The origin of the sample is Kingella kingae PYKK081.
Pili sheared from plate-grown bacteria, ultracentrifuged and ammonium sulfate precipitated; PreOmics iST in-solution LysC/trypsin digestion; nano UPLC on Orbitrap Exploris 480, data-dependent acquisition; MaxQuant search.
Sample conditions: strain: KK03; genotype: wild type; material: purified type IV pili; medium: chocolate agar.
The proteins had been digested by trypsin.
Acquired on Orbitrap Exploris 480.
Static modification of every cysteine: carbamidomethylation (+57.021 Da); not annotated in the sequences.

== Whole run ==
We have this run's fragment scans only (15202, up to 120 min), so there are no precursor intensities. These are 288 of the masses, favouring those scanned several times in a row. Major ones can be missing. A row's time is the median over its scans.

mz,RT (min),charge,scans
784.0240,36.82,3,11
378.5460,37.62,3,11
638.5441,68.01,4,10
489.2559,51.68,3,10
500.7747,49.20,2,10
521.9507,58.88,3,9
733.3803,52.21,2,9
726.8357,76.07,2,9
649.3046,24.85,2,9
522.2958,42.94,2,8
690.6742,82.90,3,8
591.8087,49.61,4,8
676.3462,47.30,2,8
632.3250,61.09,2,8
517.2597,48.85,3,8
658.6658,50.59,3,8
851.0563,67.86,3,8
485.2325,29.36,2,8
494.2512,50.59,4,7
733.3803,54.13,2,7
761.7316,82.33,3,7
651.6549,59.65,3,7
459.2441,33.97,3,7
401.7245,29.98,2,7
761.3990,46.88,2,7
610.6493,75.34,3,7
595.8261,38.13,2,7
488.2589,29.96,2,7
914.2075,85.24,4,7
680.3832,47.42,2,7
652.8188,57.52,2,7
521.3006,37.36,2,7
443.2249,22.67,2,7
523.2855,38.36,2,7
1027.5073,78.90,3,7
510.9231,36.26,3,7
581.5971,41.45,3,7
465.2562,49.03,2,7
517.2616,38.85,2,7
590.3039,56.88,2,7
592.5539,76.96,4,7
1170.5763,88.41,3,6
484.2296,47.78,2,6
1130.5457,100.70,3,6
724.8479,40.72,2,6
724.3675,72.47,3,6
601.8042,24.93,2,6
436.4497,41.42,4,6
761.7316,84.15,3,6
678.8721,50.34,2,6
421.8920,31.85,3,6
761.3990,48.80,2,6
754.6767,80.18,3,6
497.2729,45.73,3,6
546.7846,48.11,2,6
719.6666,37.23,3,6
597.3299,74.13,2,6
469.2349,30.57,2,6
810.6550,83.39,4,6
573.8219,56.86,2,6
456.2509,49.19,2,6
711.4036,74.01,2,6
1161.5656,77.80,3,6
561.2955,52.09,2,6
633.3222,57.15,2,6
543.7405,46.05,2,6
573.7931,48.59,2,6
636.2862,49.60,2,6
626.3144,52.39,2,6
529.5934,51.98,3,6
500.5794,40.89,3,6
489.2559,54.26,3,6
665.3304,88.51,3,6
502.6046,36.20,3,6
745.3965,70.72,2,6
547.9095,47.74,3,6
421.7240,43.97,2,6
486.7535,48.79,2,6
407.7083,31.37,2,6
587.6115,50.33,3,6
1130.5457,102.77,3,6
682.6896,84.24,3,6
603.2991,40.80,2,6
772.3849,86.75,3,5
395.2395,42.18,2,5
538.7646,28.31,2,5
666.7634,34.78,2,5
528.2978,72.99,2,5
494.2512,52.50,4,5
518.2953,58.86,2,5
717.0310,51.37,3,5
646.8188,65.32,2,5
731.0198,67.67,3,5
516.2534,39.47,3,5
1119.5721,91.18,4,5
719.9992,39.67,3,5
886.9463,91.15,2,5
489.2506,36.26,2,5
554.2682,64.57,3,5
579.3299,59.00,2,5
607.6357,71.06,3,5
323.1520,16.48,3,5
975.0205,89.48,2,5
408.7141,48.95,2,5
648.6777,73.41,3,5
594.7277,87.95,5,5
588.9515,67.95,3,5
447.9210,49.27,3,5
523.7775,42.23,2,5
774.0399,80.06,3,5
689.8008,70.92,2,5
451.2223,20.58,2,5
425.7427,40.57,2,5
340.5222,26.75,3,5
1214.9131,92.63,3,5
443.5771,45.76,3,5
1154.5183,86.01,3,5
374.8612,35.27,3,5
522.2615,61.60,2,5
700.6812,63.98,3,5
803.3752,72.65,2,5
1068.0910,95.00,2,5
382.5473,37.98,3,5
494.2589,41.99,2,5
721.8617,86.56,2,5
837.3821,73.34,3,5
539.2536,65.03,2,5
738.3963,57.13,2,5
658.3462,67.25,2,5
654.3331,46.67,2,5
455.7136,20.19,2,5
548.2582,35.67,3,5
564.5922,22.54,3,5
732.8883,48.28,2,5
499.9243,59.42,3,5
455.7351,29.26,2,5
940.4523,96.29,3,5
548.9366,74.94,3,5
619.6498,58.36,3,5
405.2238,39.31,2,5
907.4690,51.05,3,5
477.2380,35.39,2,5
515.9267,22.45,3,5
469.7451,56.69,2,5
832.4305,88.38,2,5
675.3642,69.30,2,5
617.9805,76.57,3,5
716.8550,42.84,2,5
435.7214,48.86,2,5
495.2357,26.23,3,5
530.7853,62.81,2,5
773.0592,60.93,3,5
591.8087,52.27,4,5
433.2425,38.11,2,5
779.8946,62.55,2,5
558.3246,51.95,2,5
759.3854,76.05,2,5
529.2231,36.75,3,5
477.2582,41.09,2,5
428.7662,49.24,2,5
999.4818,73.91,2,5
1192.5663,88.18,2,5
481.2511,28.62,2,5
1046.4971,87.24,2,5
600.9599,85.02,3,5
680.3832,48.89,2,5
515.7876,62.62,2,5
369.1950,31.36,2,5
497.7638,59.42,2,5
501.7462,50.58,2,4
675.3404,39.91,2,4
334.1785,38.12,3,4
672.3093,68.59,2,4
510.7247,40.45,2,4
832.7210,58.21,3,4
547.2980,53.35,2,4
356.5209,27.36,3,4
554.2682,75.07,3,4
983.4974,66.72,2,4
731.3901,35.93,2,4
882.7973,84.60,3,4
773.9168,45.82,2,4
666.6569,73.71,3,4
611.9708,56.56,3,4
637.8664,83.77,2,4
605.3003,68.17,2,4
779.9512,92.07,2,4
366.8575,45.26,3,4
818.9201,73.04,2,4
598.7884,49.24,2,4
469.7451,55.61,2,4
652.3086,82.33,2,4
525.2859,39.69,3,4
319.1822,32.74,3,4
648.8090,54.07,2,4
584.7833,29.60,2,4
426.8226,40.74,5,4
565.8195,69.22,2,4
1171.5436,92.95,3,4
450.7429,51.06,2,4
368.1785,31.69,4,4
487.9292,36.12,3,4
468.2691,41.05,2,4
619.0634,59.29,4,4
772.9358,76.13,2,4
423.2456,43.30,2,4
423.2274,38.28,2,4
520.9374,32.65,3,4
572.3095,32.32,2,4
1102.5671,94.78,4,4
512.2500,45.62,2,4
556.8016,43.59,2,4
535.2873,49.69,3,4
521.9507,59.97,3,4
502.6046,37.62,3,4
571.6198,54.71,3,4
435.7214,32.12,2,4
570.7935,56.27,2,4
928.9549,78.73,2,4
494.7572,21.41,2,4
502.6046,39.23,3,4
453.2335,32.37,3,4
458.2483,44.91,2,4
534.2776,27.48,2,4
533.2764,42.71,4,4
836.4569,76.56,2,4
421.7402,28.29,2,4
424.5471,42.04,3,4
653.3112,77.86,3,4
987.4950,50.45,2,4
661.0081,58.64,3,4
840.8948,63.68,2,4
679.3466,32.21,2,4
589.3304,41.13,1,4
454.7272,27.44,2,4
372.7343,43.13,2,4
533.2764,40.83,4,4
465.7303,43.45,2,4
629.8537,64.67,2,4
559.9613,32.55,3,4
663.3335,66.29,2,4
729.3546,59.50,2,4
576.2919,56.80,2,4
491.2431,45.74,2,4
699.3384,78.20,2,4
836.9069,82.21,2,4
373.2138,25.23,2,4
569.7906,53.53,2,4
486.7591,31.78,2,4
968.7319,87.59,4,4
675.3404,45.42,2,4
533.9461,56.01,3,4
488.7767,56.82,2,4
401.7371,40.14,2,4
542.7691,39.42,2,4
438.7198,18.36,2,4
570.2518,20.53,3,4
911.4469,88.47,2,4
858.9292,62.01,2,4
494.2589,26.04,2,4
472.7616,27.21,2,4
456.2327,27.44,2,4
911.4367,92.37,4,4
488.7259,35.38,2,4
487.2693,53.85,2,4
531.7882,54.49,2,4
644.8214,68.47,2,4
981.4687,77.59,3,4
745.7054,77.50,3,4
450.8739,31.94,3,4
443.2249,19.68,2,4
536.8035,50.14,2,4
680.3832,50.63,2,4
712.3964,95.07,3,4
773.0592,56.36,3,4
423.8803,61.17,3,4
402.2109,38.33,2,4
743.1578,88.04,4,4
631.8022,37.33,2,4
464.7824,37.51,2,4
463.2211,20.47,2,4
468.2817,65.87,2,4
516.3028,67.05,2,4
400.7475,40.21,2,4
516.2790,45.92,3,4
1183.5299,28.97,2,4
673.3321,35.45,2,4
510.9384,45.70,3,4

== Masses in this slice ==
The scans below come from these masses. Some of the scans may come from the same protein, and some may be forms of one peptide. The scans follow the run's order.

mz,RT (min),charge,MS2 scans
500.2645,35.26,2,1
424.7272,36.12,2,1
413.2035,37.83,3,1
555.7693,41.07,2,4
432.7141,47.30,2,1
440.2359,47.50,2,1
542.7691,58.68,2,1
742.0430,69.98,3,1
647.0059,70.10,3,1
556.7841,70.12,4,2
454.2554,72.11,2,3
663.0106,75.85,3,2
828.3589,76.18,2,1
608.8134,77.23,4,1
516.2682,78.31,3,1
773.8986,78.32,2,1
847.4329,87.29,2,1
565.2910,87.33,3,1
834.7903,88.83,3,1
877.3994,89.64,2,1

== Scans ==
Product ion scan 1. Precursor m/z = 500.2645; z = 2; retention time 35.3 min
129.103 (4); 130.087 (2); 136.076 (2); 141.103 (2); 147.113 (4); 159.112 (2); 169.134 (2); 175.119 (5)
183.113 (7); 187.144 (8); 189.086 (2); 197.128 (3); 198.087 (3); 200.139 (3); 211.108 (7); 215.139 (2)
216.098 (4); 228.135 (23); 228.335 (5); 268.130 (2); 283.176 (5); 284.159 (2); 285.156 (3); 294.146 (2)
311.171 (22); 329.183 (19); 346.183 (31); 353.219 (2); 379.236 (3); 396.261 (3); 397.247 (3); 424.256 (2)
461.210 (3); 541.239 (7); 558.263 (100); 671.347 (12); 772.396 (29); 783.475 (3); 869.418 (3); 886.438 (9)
Peptide matches:
#1 LNTLPDGNR | 0.99
Source protein: Outer membrane protein NMB0088 (NCTC10529_00074, A0AAX2J1U1)
Interpreted peaks: 558.263 y5+ | 346.183 y3+ | 772.396 y7+ | 228.135 b2+ | 311.171 b3-H2O+ | 329.183 b3+ | 671.347 y6+ | 886.438 y8+ | 187.144 int. TL-CO | 541.239 y5-NH3+ | 211.108 b2-NH3+ | 175.119 y1+ | 216.098 int. NT | 197.128 int. TL-H2O | 461.210 y4+ | 200.139 a2+ | 869.418 y8-NH3+ | 198.087 int. NT-H2O | 215.139 int. TL | 424.256 b4-H2O+

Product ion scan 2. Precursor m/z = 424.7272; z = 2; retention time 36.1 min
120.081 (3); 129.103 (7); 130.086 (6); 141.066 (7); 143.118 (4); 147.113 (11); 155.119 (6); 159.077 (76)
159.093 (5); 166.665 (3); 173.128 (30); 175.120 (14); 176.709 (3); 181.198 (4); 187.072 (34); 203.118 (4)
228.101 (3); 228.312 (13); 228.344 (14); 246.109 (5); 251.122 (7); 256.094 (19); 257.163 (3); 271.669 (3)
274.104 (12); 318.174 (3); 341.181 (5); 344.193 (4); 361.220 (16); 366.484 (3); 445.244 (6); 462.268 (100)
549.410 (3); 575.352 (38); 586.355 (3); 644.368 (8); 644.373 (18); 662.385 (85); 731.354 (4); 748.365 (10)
Peptide matches:
#1 DASITSVR | 0.99
Source protein: Hybrid peroxiredoxin hyPrx5 (NCTC10529_00183, A0AAX2J1H6)
Interpreted peaks: 462.268 y4+ | 662.385 y6+ | 159.077 a2+ | 575.352 y5+ | 187.072 b2+ | 256.094 b3-H2O+ | 644.373 y6-H2O+ | 361.220 y3+ | 175.120 y1+ | 274.104 b3+ | 445.244 y4-NH3+ | 246.109 a3+ | 344.193 y3-NH3+ | 257.163 y2-NH3+

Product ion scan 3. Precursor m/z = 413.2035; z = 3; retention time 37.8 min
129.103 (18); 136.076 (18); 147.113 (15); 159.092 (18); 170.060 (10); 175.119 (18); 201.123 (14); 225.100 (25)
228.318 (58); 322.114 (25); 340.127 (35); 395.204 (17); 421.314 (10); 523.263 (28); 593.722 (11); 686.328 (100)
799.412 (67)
Peptide matches:
#1 VDSHIYQGYR | 0.99
Source protein: Biotin carboxylase (accC, A0AAX2J6S3)
Interpreted peaks: 686.328 y5+ | 799.412 y6+ | 340.127 int. DSH | 523.263 y4+ | 322.114 int. DSH-H2O | 225.100 int. SH | 175.119 y1+ | 136.076 imm(Y) | 395.204 y3+

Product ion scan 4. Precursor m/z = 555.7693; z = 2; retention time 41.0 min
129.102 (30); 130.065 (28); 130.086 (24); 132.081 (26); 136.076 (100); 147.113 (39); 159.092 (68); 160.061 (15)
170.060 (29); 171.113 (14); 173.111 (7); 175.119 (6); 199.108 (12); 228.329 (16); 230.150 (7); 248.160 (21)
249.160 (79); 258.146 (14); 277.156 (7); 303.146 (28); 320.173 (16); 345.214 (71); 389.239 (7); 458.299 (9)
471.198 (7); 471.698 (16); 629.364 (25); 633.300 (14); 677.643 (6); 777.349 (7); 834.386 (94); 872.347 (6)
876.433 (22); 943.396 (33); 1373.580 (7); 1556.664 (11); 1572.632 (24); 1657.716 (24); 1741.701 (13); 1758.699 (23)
Peptide matches:
#1 YIGGSEDLEK | 0.99
Source protein: Hybrid peroxiredoxin hyPrx5 (NCTC10529_00183, A0AAX2J1H6)
Interpreted peaks: 136.076 imm(Y) | 834.386 y8+ | 249.160 a2+ | 147.113 y1+ | 129.102 y1-H2O+ | 130.086 y1-NH3+ | 258.146 y2-H2O+ | 633.300 y5+ | 389.239 y3+ | 277.156 b2+ | 777.349 y7+

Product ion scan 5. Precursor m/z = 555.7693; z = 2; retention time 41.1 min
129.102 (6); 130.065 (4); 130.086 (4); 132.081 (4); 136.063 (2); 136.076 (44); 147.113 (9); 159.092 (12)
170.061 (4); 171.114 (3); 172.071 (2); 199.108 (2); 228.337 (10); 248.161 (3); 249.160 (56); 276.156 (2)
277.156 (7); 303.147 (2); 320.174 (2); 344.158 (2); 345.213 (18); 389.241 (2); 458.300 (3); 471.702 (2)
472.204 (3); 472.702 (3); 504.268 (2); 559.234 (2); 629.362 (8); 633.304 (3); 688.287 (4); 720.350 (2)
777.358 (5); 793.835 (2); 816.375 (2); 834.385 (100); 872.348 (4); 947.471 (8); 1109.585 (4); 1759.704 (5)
The same precursor as scan 4 and at about the same time. Recurring here: that scan's b2+, y1+, y3+, y5+, y7+ and y8+.
Peptide matches:
#1 YIGGSEDLEK | 0.99
Source protein: Hybrid peroxiredoxin hyPrx5 (NCTC10529_00183, A0AAX2J1H6)
Interpreted peaks: 834.385 y8+ | 249.160 a2+ | 136.076 imm(Y) | 147.113 y1+ | 947.471 y9+ | 277.156 b2+ | 129.102 y1-H2O+ | 777.358 y7+ | 130.086 y1-NH3+ | 171.114 int. IG | 633.304 y5+ | 389.241 y3+ | 720.350 y6+ | 504.268 y4+ | 276.156 y2+ | 816.375 y8-H2O+

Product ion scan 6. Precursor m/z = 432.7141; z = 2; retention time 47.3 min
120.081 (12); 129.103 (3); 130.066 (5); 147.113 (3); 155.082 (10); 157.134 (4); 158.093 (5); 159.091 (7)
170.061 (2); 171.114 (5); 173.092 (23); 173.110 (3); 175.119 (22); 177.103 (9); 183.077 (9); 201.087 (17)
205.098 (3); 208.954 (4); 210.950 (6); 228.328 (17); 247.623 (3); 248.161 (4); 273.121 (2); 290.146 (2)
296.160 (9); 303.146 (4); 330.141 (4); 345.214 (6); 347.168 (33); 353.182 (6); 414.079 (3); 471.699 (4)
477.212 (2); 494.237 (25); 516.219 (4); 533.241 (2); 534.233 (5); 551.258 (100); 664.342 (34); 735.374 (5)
Peptide matches:
#1 EALGFGDR | 0.99
Source protein: Hybrid peroxiredoxin hyPrx5 (NCTC10529_00183, A0AAX2J1H6)
Interpreted peaks: 551.258 y5+ | 664.342 y6+ | 347.168 y3+ | 494.237 y4+ | 173.092 a2+ | 175.119 y1+ | 201.087 b2+ | 120.081 imm(F) | 296.160 b3-H2O+ | 183.077 b2-H2O+ | 177.103 int. GF-CO | 353.182 b4-H2O+ | 171.114 int. LG | 158.093 y1-NH3+ | 534.233 y5-NH3+ | 735.374 y7+ | 330.141 y3-NH3+ | 205.098 int. GF | 247.623 y4++ | 273.121 y2-NH3+ | 477.212 y4-NH3+ | 290.146 y2+ | 533.241 y5-H2O+

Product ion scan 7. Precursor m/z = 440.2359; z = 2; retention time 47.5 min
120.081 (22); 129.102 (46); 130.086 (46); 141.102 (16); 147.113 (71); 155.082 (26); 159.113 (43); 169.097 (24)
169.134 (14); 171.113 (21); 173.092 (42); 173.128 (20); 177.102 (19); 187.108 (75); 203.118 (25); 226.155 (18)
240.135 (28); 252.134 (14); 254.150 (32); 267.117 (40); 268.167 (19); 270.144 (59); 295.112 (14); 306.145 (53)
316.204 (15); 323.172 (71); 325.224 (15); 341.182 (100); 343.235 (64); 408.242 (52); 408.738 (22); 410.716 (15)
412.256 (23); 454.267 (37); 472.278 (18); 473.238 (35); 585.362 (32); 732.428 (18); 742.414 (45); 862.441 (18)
Peptide matches:
#1 M(+15.99)FIEPVK | 0.99
Source protein: Hybrid peroxiredoxin hyPrx5 (NCTC10529_00183, A0AAX2J1H6)
Interpreted peaks: 147.113 y1+ | 343.235 y3+ | 129.102 y1-H2O+ | 130.086 y1-NH3+ | 267.117 a2+ | 454.267 y4-H2O+ | 473.238 b4-CH4SO+ | 585.362 y5+ | 120.081 imm(F) | 732.428 y6+ | 472.278 y4+ | 325.224 y3-H2O+ | 295.112 b2+

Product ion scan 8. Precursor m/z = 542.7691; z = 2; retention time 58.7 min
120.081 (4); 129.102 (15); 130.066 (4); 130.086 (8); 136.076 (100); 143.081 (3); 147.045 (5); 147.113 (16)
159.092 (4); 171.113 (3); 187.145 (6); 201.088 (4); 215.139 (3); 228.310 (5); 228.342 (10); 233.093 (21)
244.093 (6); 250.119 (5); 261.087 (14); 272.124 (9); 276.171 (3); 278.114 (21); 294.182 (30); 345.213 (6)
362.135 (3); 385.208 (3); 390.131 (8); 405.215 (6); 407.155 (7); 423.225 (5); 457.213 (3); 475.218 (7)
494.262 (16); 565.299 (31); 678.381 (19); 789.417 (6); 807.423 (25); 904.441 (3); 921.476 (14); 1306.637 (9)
Peptide matches:
#1 YNELAAEFK | 0.99
Source protein: Hybrid peroxiredoxin hyPrx5 (NCTC10529_00183, A0AAX2J1H6)
Interpreted peaks: 136.076 imm(Y) | 565.299 y5+ | 294.182 y2+ | 807.423 y7+ | 278.114 b2+ | 678.381 y6+ | 147.113 y1+ | 494.262 y4+ | 129.102 y1-H2O+ | 921.476 y8+ | 261.087 b2-NH3+ | 272.124 int. AAE | 130.086 y1-NH3+ | 390.131 b3-NH3+ | 407.155 b3+ | 244.093 int. NE | 405.215 y3-H2O+ | 789.417 y7-H2O+ | 423.225 y3+ | 250.119 a2+ | 201.088 int. AE | 120.081 imm(F) | 143.081 int. AA | 904.441 y8-NH3+ | 385.208 int. ELAA | 276.171 y2-H2O+

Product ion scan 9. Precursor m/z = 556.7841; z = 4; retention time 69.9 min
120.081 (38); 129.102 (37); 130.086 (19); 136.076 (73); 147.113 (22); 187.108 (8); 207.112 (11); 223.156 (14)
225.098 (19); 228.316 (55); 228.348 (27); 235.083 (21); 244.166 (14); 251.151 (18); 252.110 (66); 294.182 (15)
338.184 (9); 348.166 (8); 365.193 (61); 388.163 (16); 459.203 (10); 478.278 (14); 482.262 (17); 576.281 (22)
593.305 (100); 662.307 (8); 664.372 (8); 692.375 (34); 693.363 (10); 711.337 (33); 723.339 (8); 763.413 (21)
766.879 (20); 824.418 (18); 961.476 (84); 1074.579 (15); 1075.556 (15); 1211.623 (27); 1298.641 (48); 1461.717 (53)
Peptide matches:
#1 NHIIDVAYSHIHINDTSFK | 0.99
Source protein: Outer membrane protein NMB0088 (NCTC10529_00074, A0AAX2J1U1)
Interpreted peaks: 593.305 b5+ | 961.476 y8+ | 136.076 imm(Y) | 252.110 b2+ | 365.193 b3+ | 1461.717 y12+ | 1298.641 y11+ | 120.081 imm(F) | 129.102 y1-H2O+ | 692.375 b6+ | 711.337 y6+ | 1211.623 y10+ | 576.281 b5-NH3+ | 147.113 y1+ | 763.413 b7+ | 235.083 b2-NH3+ | 766.879 y13++ | 130.086 y1-NH3+ | 225.098 int. SH | 251.151 int. HI | 824.418 y7+ | 482.262 y4+ | 388.163 int. YSH | 294.182 y2+ | 223.156 int. HI-CO | 478.278 b4+ | 459.203 int. AYSH | 338.184 int. SHI | 348.166 b3-NH3+

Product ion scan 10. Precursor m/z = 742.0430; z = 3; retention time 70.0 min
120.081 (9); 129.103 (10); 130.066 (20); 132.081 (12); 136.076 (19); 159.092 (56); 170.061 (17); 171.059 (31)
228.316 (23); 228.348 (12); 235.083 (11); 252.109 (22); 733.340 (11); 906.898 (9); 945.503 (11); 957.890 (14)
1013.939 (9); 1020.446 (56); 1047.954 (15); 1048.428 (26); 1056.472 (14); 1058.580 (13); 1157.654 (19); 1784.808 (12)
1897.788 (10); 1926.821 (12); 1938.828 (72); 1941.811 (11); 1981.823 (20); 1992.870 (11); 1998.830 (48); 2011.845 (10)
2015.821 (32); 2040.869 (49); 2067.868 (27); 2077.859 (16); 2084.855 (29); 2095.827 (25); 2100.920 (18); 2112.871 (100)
Peptide matches:
#1 NHIIDVAYSHIHINDTSFK | 0.60
Source protein: Outer membrane protein NMB0088 (NCTC10529_00074, A0AAX2J1U1), if the peptide is right
Interpreted peaks: 252.109 b2+ | 136.076 imm(Y) | 235.083 b2-NH3+ | 129.103 y1-H2O+ | 120.081 imm(F)

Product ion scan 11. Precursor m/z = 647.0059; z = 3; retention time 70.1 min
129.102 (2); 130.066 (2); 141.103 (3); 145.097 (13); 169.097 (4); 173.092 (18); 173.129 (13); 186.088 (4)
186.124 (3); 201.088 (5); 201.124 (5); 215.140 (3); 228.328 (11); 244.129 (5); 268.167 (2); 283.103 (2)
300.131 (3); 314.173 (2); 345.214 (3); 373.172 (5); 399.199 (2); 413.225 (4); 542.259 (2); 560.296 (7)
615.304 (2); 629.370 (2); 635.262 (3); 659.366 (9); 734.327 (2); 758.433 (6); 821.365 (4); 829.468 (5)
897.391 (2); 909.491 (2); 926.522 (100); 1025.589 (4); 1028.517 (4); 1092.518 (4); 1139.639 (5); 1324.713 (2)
Peptide matches:
#1 TAAELEGQNVPAVVFHTR | 0.99
Source protein: Hybrid peroxiredoxin hyPrx5 (NCTC10529_00183, A0AAX2J1H6)
Interpreted peaks: 926.522 y8+ | 173.092 b2+ | 145.097 a2+ | 659.366 y5+ | 560.296 y4+ | 758.433 y6+ | 201.088 int. AE | 829.468 y7+ | 244.129 b3+ | 373.172 b4+ | 1139.639 y10+ | 1025.589 y9+ | 186.088 int. GQ | 169.097 int. PA | 413.225 y3+ | 300.131 int. GQN | 141.103 int. PA-CO | 268.167 int. VPA | 909.491 y8-NH3+ | 314.173 int. AEL | 1324.713 y12+ | 399.199 int. GQNV | 615.304 b6+ | 897.391 b9-NH3+
Likely interfering peptide: TVGTLSVGM(+15.99)GHAF (2+, m/z 646.82): 201.124 b2+ | 635.262 y6+ | 734.327 y7+ | 821.365 y8+ | 1092.518 y11+

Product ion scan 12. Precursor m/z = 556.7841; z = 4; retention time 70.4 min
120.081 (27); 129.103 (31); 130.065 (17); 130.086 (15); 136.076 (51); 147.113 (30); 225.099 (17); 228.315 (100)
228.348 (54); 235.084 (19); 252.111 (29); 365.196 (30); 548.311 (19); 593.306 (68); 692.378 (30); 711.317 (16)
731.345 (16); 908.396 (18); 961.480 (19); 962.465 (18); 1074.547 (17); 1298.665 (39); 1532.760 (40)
Same precursor as scan 9. The peaks in common include scan 9's b2+, b3+, b5+, b6+, y1+, y8+ and y11+.
Peptide matches:
#1 NHIIDVAYSHIHINDTSFK | 0.99
Source protein: Outer membrane protein NMB0088 (NCTC10529_00074, A0AAX2J1U1)
Interpreted peaks: 593.306 b5+ | 136.076 imm(Y) | 1532.760 y13+ | 1298.665 y11+ | 129.103 y1-H2O+ | 147.113 y1+ | 692.378 b6+ | 365.196 b3+ | 252.111 b2+ | 120.081 imm(F) | 961.480 y8+ | 235.084 b2-NH3+ | 225.099 int. SH | 1074.547 y9+ | 130.086 y1-NH3+

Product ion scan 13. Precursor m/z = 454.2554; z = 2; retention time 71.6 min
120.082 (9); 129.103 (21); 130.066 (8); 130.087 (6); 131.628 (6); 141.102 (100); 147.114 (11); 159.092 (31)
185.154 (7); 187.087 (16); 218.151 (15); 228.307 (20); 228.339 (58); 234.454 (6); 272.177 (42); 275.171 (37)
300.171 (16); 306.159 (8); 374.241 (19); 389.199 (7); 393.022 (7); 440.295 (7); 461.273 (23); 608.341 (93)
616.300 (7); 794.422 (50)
Peptide matches:
#1 IWFSVGAK | 0.99
Source protein: Outer membrane protein NMB0088 (NCTC10529_00074, A0AAX2J1U1)
Interpreted peaks: 608.341 y6+ | 794.422 y7+ | 272.177 a2+ | 275.171 y3+ | 159.092 imm(W) | 461.273 y5+ | 129.103 y1-H2O+ | 374.241 y4+ | 300.171 b2+ | 218.151 y2+ | 147.114 y1+ | 120.082 imm(F) | 389.199 y7-NH3++ | 130.087 y1-NH3+

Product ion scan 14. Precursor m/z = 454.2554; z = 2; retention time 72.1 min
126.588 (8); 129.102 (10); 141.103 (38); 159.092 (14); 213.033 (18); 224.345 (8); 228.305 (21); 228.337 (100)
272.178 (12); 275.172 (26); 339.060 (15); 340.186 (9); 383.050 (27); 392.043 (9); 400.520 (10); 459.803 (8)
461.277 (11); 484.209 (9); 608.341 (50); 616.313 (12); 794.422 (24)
Same precursor as scan 13. The peaks in common include that scan's y3+, y5+, y6+ and y7+.
Peptide matches:
#1 IWFSVGAK | 0.99
Source protein: Outer membrane protein NMB0088 (NCTC10529_00074, A0AAX2J1U1)
Interpreted peaks: 608.341 y6+ | 275.172 y3+ | 794.422 y7+ | 159.092 imm(W) | 272.178 a2+ | 461.277 y5+ | 129.102 y1-H2O+

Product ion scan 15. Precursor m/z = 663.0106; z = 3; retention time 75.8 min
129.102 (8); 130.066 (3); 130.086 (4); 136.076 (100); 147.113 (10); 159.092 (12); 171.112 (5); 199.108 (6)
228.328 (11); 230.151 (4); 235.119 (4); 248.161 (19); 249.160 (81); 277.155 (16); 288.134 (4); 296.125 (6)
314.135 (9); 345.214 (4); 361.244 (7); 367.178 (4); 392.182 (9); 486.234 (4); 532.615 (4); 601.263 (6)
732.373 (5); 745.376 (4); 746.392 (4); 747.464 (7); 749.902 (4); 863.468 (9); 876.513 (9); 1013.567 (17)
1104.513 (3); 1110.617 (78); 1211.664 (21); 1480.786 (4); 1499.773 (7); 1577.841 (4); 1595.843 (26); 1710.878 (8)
Peptide matches:
#1 YIDPTWTPHESVSIITK | 0.99
Source protein: Hybrid peroxiredoxin hyPrx5 (NCTC10529_00183, A0AAX2J1H6)
Interpreted peaks: 136.076 imm(Y) | 249.160 a2+ | 1110.617 y10+ | 1595.843 y14+ | 1211.664 y11+ | 248.161 y2+ | 1013.567 y9+ | 277.155 b2+ | 159.092 imm(W) | 147.113 y1+ | 876.513 y8+ | 314.135 int. DPT | 392.182 b3+ | 129.102 y1-H2O+ | 1710.878 y15+ | 747.464 y7+ | 361.244 y3+ | 296.125 int. DPT-H2O | 199.108 int. PT | 171.112 int. PT-CO | 288.134 int. TW | 230.151 y2-H2O+ | 1480.786 y13-H2O+ | 1577.841 y14-H2O+ | 749.902 y13++ | 486.234 int. PTWT | 130.086 y1-NH3+ | 235.119 int. PH

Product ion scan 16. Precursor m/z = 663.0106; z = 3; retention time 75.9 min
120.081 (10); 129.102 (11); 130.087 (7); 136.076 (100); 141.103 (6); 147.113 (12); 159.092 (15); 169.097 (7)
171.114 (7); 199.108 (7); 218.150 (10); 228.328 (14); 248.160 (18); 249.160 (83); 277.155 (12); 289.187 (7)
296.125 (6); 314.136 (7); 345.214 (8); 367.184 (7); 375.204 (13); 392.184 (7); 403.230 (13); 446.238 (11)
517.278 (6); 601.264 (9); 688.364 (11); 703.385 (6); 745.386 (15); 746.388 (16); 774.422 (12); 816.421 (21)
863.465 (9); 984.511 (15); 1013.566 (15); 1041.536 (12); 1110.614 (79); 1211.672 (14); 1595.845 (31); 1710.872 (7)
Same precursor as scan 15 and at about the same time. Recurring here: that scan's b3+, y1+, y2+, y9+, y10+, y11+, y14+ and y15+.
Peptide matches:
#1 YIDPTWTPHESVSIITK | 0.90
Source protein: Hybrid peroxiredoxin hyPrx5 (NCTC10529_00183, A0AAX2J1H6)
Interpreted peaks: 136.076 imm(Y) | 249.160 a2+ | 1110.614 y10+ | 1595.845 y14+ | 248.160 y2+ | 1013.566 y9+ | 159.092 imm(W) | 1211.672 y11+ | 277.155 b2+ | 147.113 y1+ | 129.102 y1-H2O+ | 130.087 y1-NH3+ | 171.114 int. PT-CO | 199.108 int. PT | 1710.872 y15+ | 392.184 b3+ | 314.136 int. DPT | 296.125 int. DPT-H2O

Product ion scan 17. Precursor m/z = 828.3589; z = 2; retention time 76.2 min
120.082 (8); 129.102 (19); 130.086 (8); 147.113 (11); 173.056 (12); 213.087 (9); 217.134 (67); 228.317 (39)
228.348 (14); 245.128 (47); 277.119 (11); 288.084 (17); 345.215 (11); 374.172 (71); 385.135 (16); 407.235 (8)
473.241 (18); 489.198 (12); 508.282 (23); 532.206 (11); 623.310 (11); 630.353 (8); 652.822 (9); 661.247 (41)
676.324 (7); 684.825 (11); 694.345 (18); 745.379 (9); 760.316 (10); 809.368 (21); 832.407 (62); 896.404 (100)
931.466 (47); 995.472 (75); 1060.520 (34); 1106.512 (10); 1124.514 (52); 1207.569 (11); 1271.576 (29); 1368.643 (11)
Peptide matches:
#1 DGDPFEVSDADTM(+15.99)LK | 0.99
Source protein: Hybrid peroxiredoxin hyPrx5 (NCTC10529_00183, A0AAX2J1H6)
Interpreted peaks: 896.404 y8+ | 995.472 y9+ | 374.172 int. PFE | 217.134 int. PF-CO | 832.407 y8-CH4SO+ | 1124.514 y10+ | 245.128 int. PF | 661.247 b6+ | 1060.520 y10-CH4SO+ | 1271.576 y11+ | 508.282 y4+ | 809.368 y7+ | 129.102 y1-H2O+ | 473.241 int. PFEV | 694.345 y6+ | 288.084 b3+ | 385.135 b4+ | 173.056 b2+ | 489.198 int. DPFE | 623.310 y5+ | 684.825 y12++ | 277.119 int. FE | 147.113 y1+ | 532.206 b5+ | 1368.643 y12+ | 760.316 b7+ | 1106.512 y10-H2O+ | 213.087 int. DP | 652.822 y12-CH4SO++ | 745.379 y7-CH4SO+ | 120.082 imm(F) | 407.235 y3+ | 130.086 y1-NH3+

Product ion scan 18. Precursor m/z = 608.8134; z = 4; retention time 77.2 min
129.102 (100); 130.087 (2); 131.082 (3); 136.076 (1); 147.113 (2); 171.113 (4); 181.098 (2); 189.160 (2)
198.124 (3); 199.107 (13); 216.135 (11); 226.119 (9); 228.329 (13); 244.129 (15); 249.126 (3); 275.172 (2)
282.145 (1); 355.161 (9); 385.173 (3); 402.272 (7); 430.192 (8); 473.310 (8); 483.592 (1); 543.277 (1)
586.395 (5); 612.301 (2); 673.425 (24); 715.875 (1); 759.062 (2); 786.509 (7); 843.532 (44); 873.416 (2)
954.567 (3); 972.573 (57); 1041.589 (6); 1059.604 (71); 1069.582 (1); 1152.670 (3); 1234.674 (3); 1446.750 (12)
Peptide matches:
#1 SADDRLNTLPDGNRIWFSVGAK | 0.60
Source protein: Outer membrane protein NMB0088 (NCTC10529_00074, A0AAX2J1U1), if the peptide is right
Interpreted peaks: 129.102 y1-H2O+ | 1446.750 y13+ | 131.082 a2+ | 1234.674 y11+ | 275.172 y3+ | 130.087 y1-NH3+ | 873.416 b8+ | 147.113 y1+

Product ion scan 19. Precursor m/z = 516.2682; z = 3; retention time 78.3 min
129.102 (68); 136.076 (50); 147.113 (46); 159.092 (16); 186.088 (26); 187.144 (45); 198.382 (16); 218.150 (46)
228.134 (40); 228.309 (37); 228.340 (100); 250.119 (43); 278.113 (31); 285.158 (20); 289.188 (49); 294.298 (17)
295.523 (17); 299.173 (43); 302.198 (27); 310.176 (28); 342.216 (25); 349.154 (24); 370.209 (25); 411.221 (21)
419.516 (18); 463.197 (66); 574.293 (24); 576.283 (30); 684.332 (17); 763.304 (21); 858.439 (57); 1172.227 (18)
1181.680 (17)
Peptide matches:
#1 NYANILGVQYTYK | 0.99
Source protein: Outer membrane protein NMB0088 (NCTC10529_00074, A0AAX2J1U1)
Interpreted peaks: 129.102 y1-H2O+ | 463.197 b4+ | 858.439 y7+ | 136.076 imm(Y) | 147.113 y1+ | 250.119 a2+ | 299.173 int. ANI | 278.113 b2+ | 576.283 b5+ | 310.176 y2+ | 574.293 y4+ | 349.154 b3+ | 411.221 y3+ | 285.158 int. GVQ | 684.332 y5-H2O+

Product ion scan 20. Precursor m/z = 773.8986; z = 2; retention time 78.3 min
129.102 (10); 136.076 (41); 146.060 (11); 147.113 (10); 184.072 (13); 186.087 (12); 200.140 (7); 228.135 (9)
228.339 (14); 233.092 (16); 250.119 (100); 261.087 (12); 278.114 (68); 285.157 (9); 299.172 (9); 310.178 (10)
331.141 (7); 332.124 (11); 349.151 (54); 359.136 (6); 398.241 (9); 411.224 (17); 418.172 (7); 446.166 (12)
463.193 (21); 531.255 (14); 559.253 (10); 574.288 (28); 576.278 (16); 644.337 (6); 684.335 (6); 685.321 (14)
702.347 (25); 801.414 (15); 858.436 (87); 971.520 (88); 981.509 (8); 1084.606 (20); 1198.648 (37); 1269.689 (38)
Same neutral mass as scan 19, at another charge and at about the same time. Shared peaks include that scan's b3+, b4+, b5+, y1+, y2+, y3+, y4+ and y7+.
Peptide matches:
#1 NYANILGVQYTYK | 0.99
Source protein: Outer membrane protein NMB0088 (NCTC10529_00074, A0AAX2J1U1)
Interpreted peaks: 250.119 a2+ | 971.520 y8+ | 858.436 y7+ | 278.114 b2+ | 349.151 b3+ | 136.076 imm(Y) | 1269.689 y11+ | 1198.648 y10+ | 574.288 y4+ | 702.347 y5+ | 463.193 b4+ | 1084.606 y9+ | 411.224 y3+ | 576.278 b5+ | 801.414 y6+ | 685.321 y5-NH3+ | 261.087 b2-NH3+ | 446.166 b4-NH3+ | 186.087 int. AN | 332.124 b3-NH3+ | 310.178 y2+ | 129.102 y1-H2O+ | 559.253 b5-NH3+ | 147.113 y1+ | 228.135 int. NI | 285.157 int. GVQ | 299.172 int. ANI | 398.241 int. NILG | 331.141 b3-H2O+ | 200.140 int. NI-CO | 684.335 y5-H2O+

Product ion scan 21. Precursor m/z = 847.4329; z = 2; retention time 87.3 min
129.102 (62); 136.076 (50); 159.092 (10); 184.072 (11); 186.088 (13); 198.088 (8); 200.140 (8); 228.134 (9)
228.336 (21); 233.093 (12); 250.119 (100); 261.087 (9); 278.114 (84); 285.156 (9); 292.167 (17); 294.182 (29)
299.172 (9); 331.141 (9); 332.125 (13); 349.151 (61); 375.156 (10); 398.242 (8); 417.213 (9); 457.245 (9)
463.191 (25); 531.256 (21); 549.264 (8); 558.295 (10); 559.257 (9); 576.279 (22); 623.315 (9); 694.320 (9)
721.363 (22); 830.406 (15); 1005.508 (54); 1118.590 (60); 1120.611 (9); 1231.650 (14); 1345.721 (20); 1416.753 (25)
Relative to scan 19, the neutral mass is about 147.07 Da heavier. Shared peaks include scan 19's b2+, b3+, b4+ and b5+. Moved by the same mass: that scan's y1+ to 294.182 (y2+ here), y2+ to 457.245 (y3+ here), y3+ to 558.295 (y4+ here), y4+ to 721.363 (y5+ here), y7+ to 1005.508 (y8+ here).
Peptide matches:
#1 NYANILGVQYTYKF | 0.99
Source protein: Outer membrane protein NMB0088 (NCTC10529_00074, A0AAX2J1U1)
Interpreted peaks: 250.119 a2+ | 278.114 b2+ | 349.151 b3+ | 1118.590 y9+ | 1005.508 y8+ | 136.076 imm(Y) | 294.182 y2+ | 463.191 b4+ | 1416.753 y12+ | 721.363 y5+ | 576.279 b5+ | 1345.721 y11+ | 292.167 int. YK | 332.125 b3-NH3+ | 186.088 int. AN | 558.295 y4+ | 228.134 int. NI | 457.245 y3+ | 559.257 b5-NH3+ | 261.087 b2-NH3+ | 299.172 int. ANI | 285.156 int. GVQ | 331.141 b3-H2O+ | 200.140 int. NI-CO | 398.242 int. NILG

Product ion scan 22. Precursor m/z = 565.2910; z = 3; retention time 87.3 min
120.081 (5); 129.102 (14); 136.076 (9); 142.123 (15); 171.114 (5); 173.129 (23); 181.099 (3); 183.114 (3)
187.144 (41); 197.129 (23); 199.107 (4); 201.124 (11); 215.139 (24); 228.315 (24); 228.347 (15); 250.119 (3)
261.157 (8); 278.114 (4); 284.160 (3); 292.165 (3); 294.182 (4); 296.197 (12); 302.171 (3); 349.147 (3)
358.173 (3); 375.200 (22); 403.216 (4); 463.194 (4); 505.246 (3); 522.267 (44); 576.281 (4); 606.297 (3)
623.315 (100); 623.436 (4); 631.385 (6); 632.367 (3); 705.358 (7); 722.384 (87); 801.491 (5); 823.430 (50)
Same neutral mass as scan 21, in a different charge state and at about the same time. The peaks in common include scan 21's b2+, b3+, b4+, b5+ and y2+.
Peptide matches:
#1 NYANILGVQYTYKF | 0.90
Source protein: Outer membrane protein NMB0088 (NCTC10529_00074, A0AAX2J1U1)
Interpreted peaks: 136.076 imm(Y) | 120.081 imm(F) | 576.281 b5+ | 294.182 y2+ | 278.114 b2+ | 463.194 b4+ | 250.119 a2+ | 349.147 b3+

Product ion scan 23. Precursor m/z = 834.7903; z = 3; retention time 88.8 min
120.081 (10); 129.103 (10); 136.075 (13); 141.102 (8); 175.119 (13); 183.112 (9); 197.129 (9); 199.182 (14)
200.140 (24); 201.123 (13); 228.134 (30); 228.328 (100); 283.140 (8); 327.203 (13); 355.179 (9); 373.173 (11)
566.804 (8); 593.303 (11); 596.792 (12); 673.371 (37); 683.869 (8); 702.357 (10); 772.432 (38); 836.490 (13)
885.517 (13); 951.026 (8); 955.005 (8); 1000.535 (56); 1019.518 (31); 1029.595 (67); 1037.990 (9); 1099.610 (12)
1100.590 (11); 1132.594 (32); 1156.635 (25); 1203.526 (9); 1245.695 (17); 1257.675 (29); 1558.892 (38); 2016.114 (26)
Peptide matches:
#1 VQVEHPVTELITGVDIVQEQLR | 0.99
Source protein: Biotin carboxylase (accC, A0AAX2J6S3)
Interpreted peaks: 1000.535 y8+ | 772.432 y6+ | 673.371 y5+ | 1132.594 b10+ | 1019.518 b9+ | 228.134 b2+ | 1257.675 y11+ | 1156.635 y10+ | 200.140 a2+ | 1245.695 b11+ | 201.123 int. VT | 885.517 y7+ | 175.119 y1+ | 327.203 b3+ | 1099.610 y9+ | 373.173 int. TGVD | 593.303 b5+ | 197.129 int. PV | 183.112 int. VT-H2O | 566.804 b10++

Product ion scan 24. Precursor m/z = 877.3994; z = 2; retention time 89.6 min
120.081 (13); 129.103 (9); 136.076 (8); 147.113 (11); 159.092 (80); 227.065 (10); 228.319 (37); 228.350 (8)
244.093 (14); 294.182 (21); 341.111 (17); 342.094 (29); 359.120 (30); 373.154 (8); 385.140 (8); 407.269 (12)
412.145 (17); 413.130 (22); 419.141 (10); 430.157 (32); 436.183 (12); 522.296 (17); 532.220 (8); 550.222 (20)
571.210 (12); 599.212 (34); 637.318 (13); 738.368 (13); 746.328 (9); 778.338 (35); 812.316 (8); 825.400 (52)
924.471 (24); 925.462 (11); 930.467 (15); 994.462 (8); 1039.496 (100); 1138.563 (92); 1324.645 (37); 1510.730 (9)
Peptide matches:
#1 QDDAWVDVSTDDLFK | 0.99
Source protein: Hybrid peroxiredoxin hyPrx5 (NCTC10529_00183, A0AAX2J1H6)
Interpreted peaks: 1039.496 y9+ | 1138.563 y10+ | 159.092 imm(W) | 825.400 y7+ | 1324.645 y11+ | 599.212 b5-NH3+ | 430.157 b4+ | 359.120 b3+ | 342.094 b3-NH3+ | 924.471 y8+ | 413.130 b4-NH3+ | 294.182 y2+ | 412.145 b4-H2O+ | 522.296 y4+ | 341.111 b3-H2O+ | 244.093 b2+ | 738.368 y6+ | 120.081 imm(F) | 637.318 y5+ | 407.269 y3+ | 147.113 y1+ | 227.065 b2-NH3+ | 419.141 int. STDD | 129.103 y1-H2O+ | 812.316 b7-H2O+ | 373.154 int. DAW

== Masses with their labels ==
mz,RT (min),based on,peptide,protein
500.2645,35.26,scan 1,LNTLPDGNR,Outer membrane protein NMB0088 (A0AAX2J1U1)
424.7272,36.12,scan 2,DASITSVR,Hybrid peroxiredoxin hyPrx5 (A0AAX2J1H6)
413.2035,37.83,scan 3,VDSHIYQGYR,accC
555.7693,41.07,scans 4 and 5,YIGGSEDLEK,Hybrid peroxiredoxin hyPrx5 (A0AAX2J1H6)
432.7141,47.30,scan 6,EALGFGDR,Hybrid peroxiredoxin hyPrx5 (A0AAX2J1H6)
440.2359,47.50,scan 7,M(+15.99)FIEPVK,Hybrid peroxiredoxin hyPrx5 (A0AAX2J1H6)
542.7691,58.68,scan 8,YNELAAEFK,Hybrid peroxiredoxin hyPrx5 (A0AAX2J1H6)
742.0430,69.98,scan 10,NHIIDVAYSHIHINDTSFK (uncertain),"Outer membrane protein NMB0088 (A0AAX2J1U1), if the peptide is right"
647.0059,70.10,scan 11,TAAELEGQNVPAVVFHTR,Hybrid peroxiredoxin hyPrx5 (A0AAX2J1H6)
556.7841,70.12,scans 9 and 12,NHIIDVAYSHIHINDTSFK,Outer membrane protein NMB0088 (A0AAX2J1U1)
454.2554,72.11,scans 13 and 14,IWFSVGAK,Outer membrane protein NMB0088 (A0AAX2J1U1)
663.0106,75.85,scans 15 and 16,YIDPTWTPHESVSIITK,Hybrid peroxiredoxin hyPrx5 (A0AAX2J1H6)
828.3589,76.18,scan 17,DGDPFEVSDADTM(+15.99)LK,Hybrid peroxiredoxin hyPrx5 (A0AAX2J1H6)
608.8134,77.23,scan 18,SADDRLNTLPDGNRIWFSVGAK (uncertain),"Outer membrane protein NMB0088 (A0AAX2J1U1), if the peptide is right"
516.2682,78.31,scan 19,NYANILGVQYTYK,Outer membrane protein NMB0088 (A0AAX2J1U1)
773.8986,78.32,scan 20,NYANILGVQYTYK,Outer membrane protein NMB0088 (A0AAX2J1U1)
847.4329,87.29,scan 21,NYANILGVQYTYKF,Outer membrane protein NMB0088 (A0AAX2J1U1)
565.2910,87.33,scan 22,NYANILGVQYTYKF,Outer membrane protein NMB0088 (A0AAX2J1U1)
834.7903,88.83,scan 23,VQVEHPVTELITGVDIVQEQLR,accC
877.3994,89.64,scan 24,QDDAWVDVSTDDLFK,Hybrid peroxiredoxin hyPrx5 (A0AAX2J1H6)

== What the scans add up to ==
- Scans 1, 9, 12, 13, 14, 19, 20, 21 and 22: 5 peptides of Outer membrane protein NMB0088 (NCTC10529_00074, A0AAX2J1U1). These scans cover residues 393-409, 415-433 and 454-467 of its 467 residues. Scans 10 and 18 may belong here too.
- Scans 2, 4, 5, 6, 7, 8, 11, 15, 16, 17 and 24: 9 peptides of Hybrid peroxiredoxin hyPrx5 (NCTC10529_00183, A0AAX2J1H6). These scans cover residues 7-39, 64-72, 123-130, 146-184, 212-219 and 236-245 of its 248 residues.
- Scans 3 and 23: 2 peptides of Biotin carboxylase (accC, A0AAX2J6S3). These scans cover residues 293-314 and 367-376 of its 453 residues.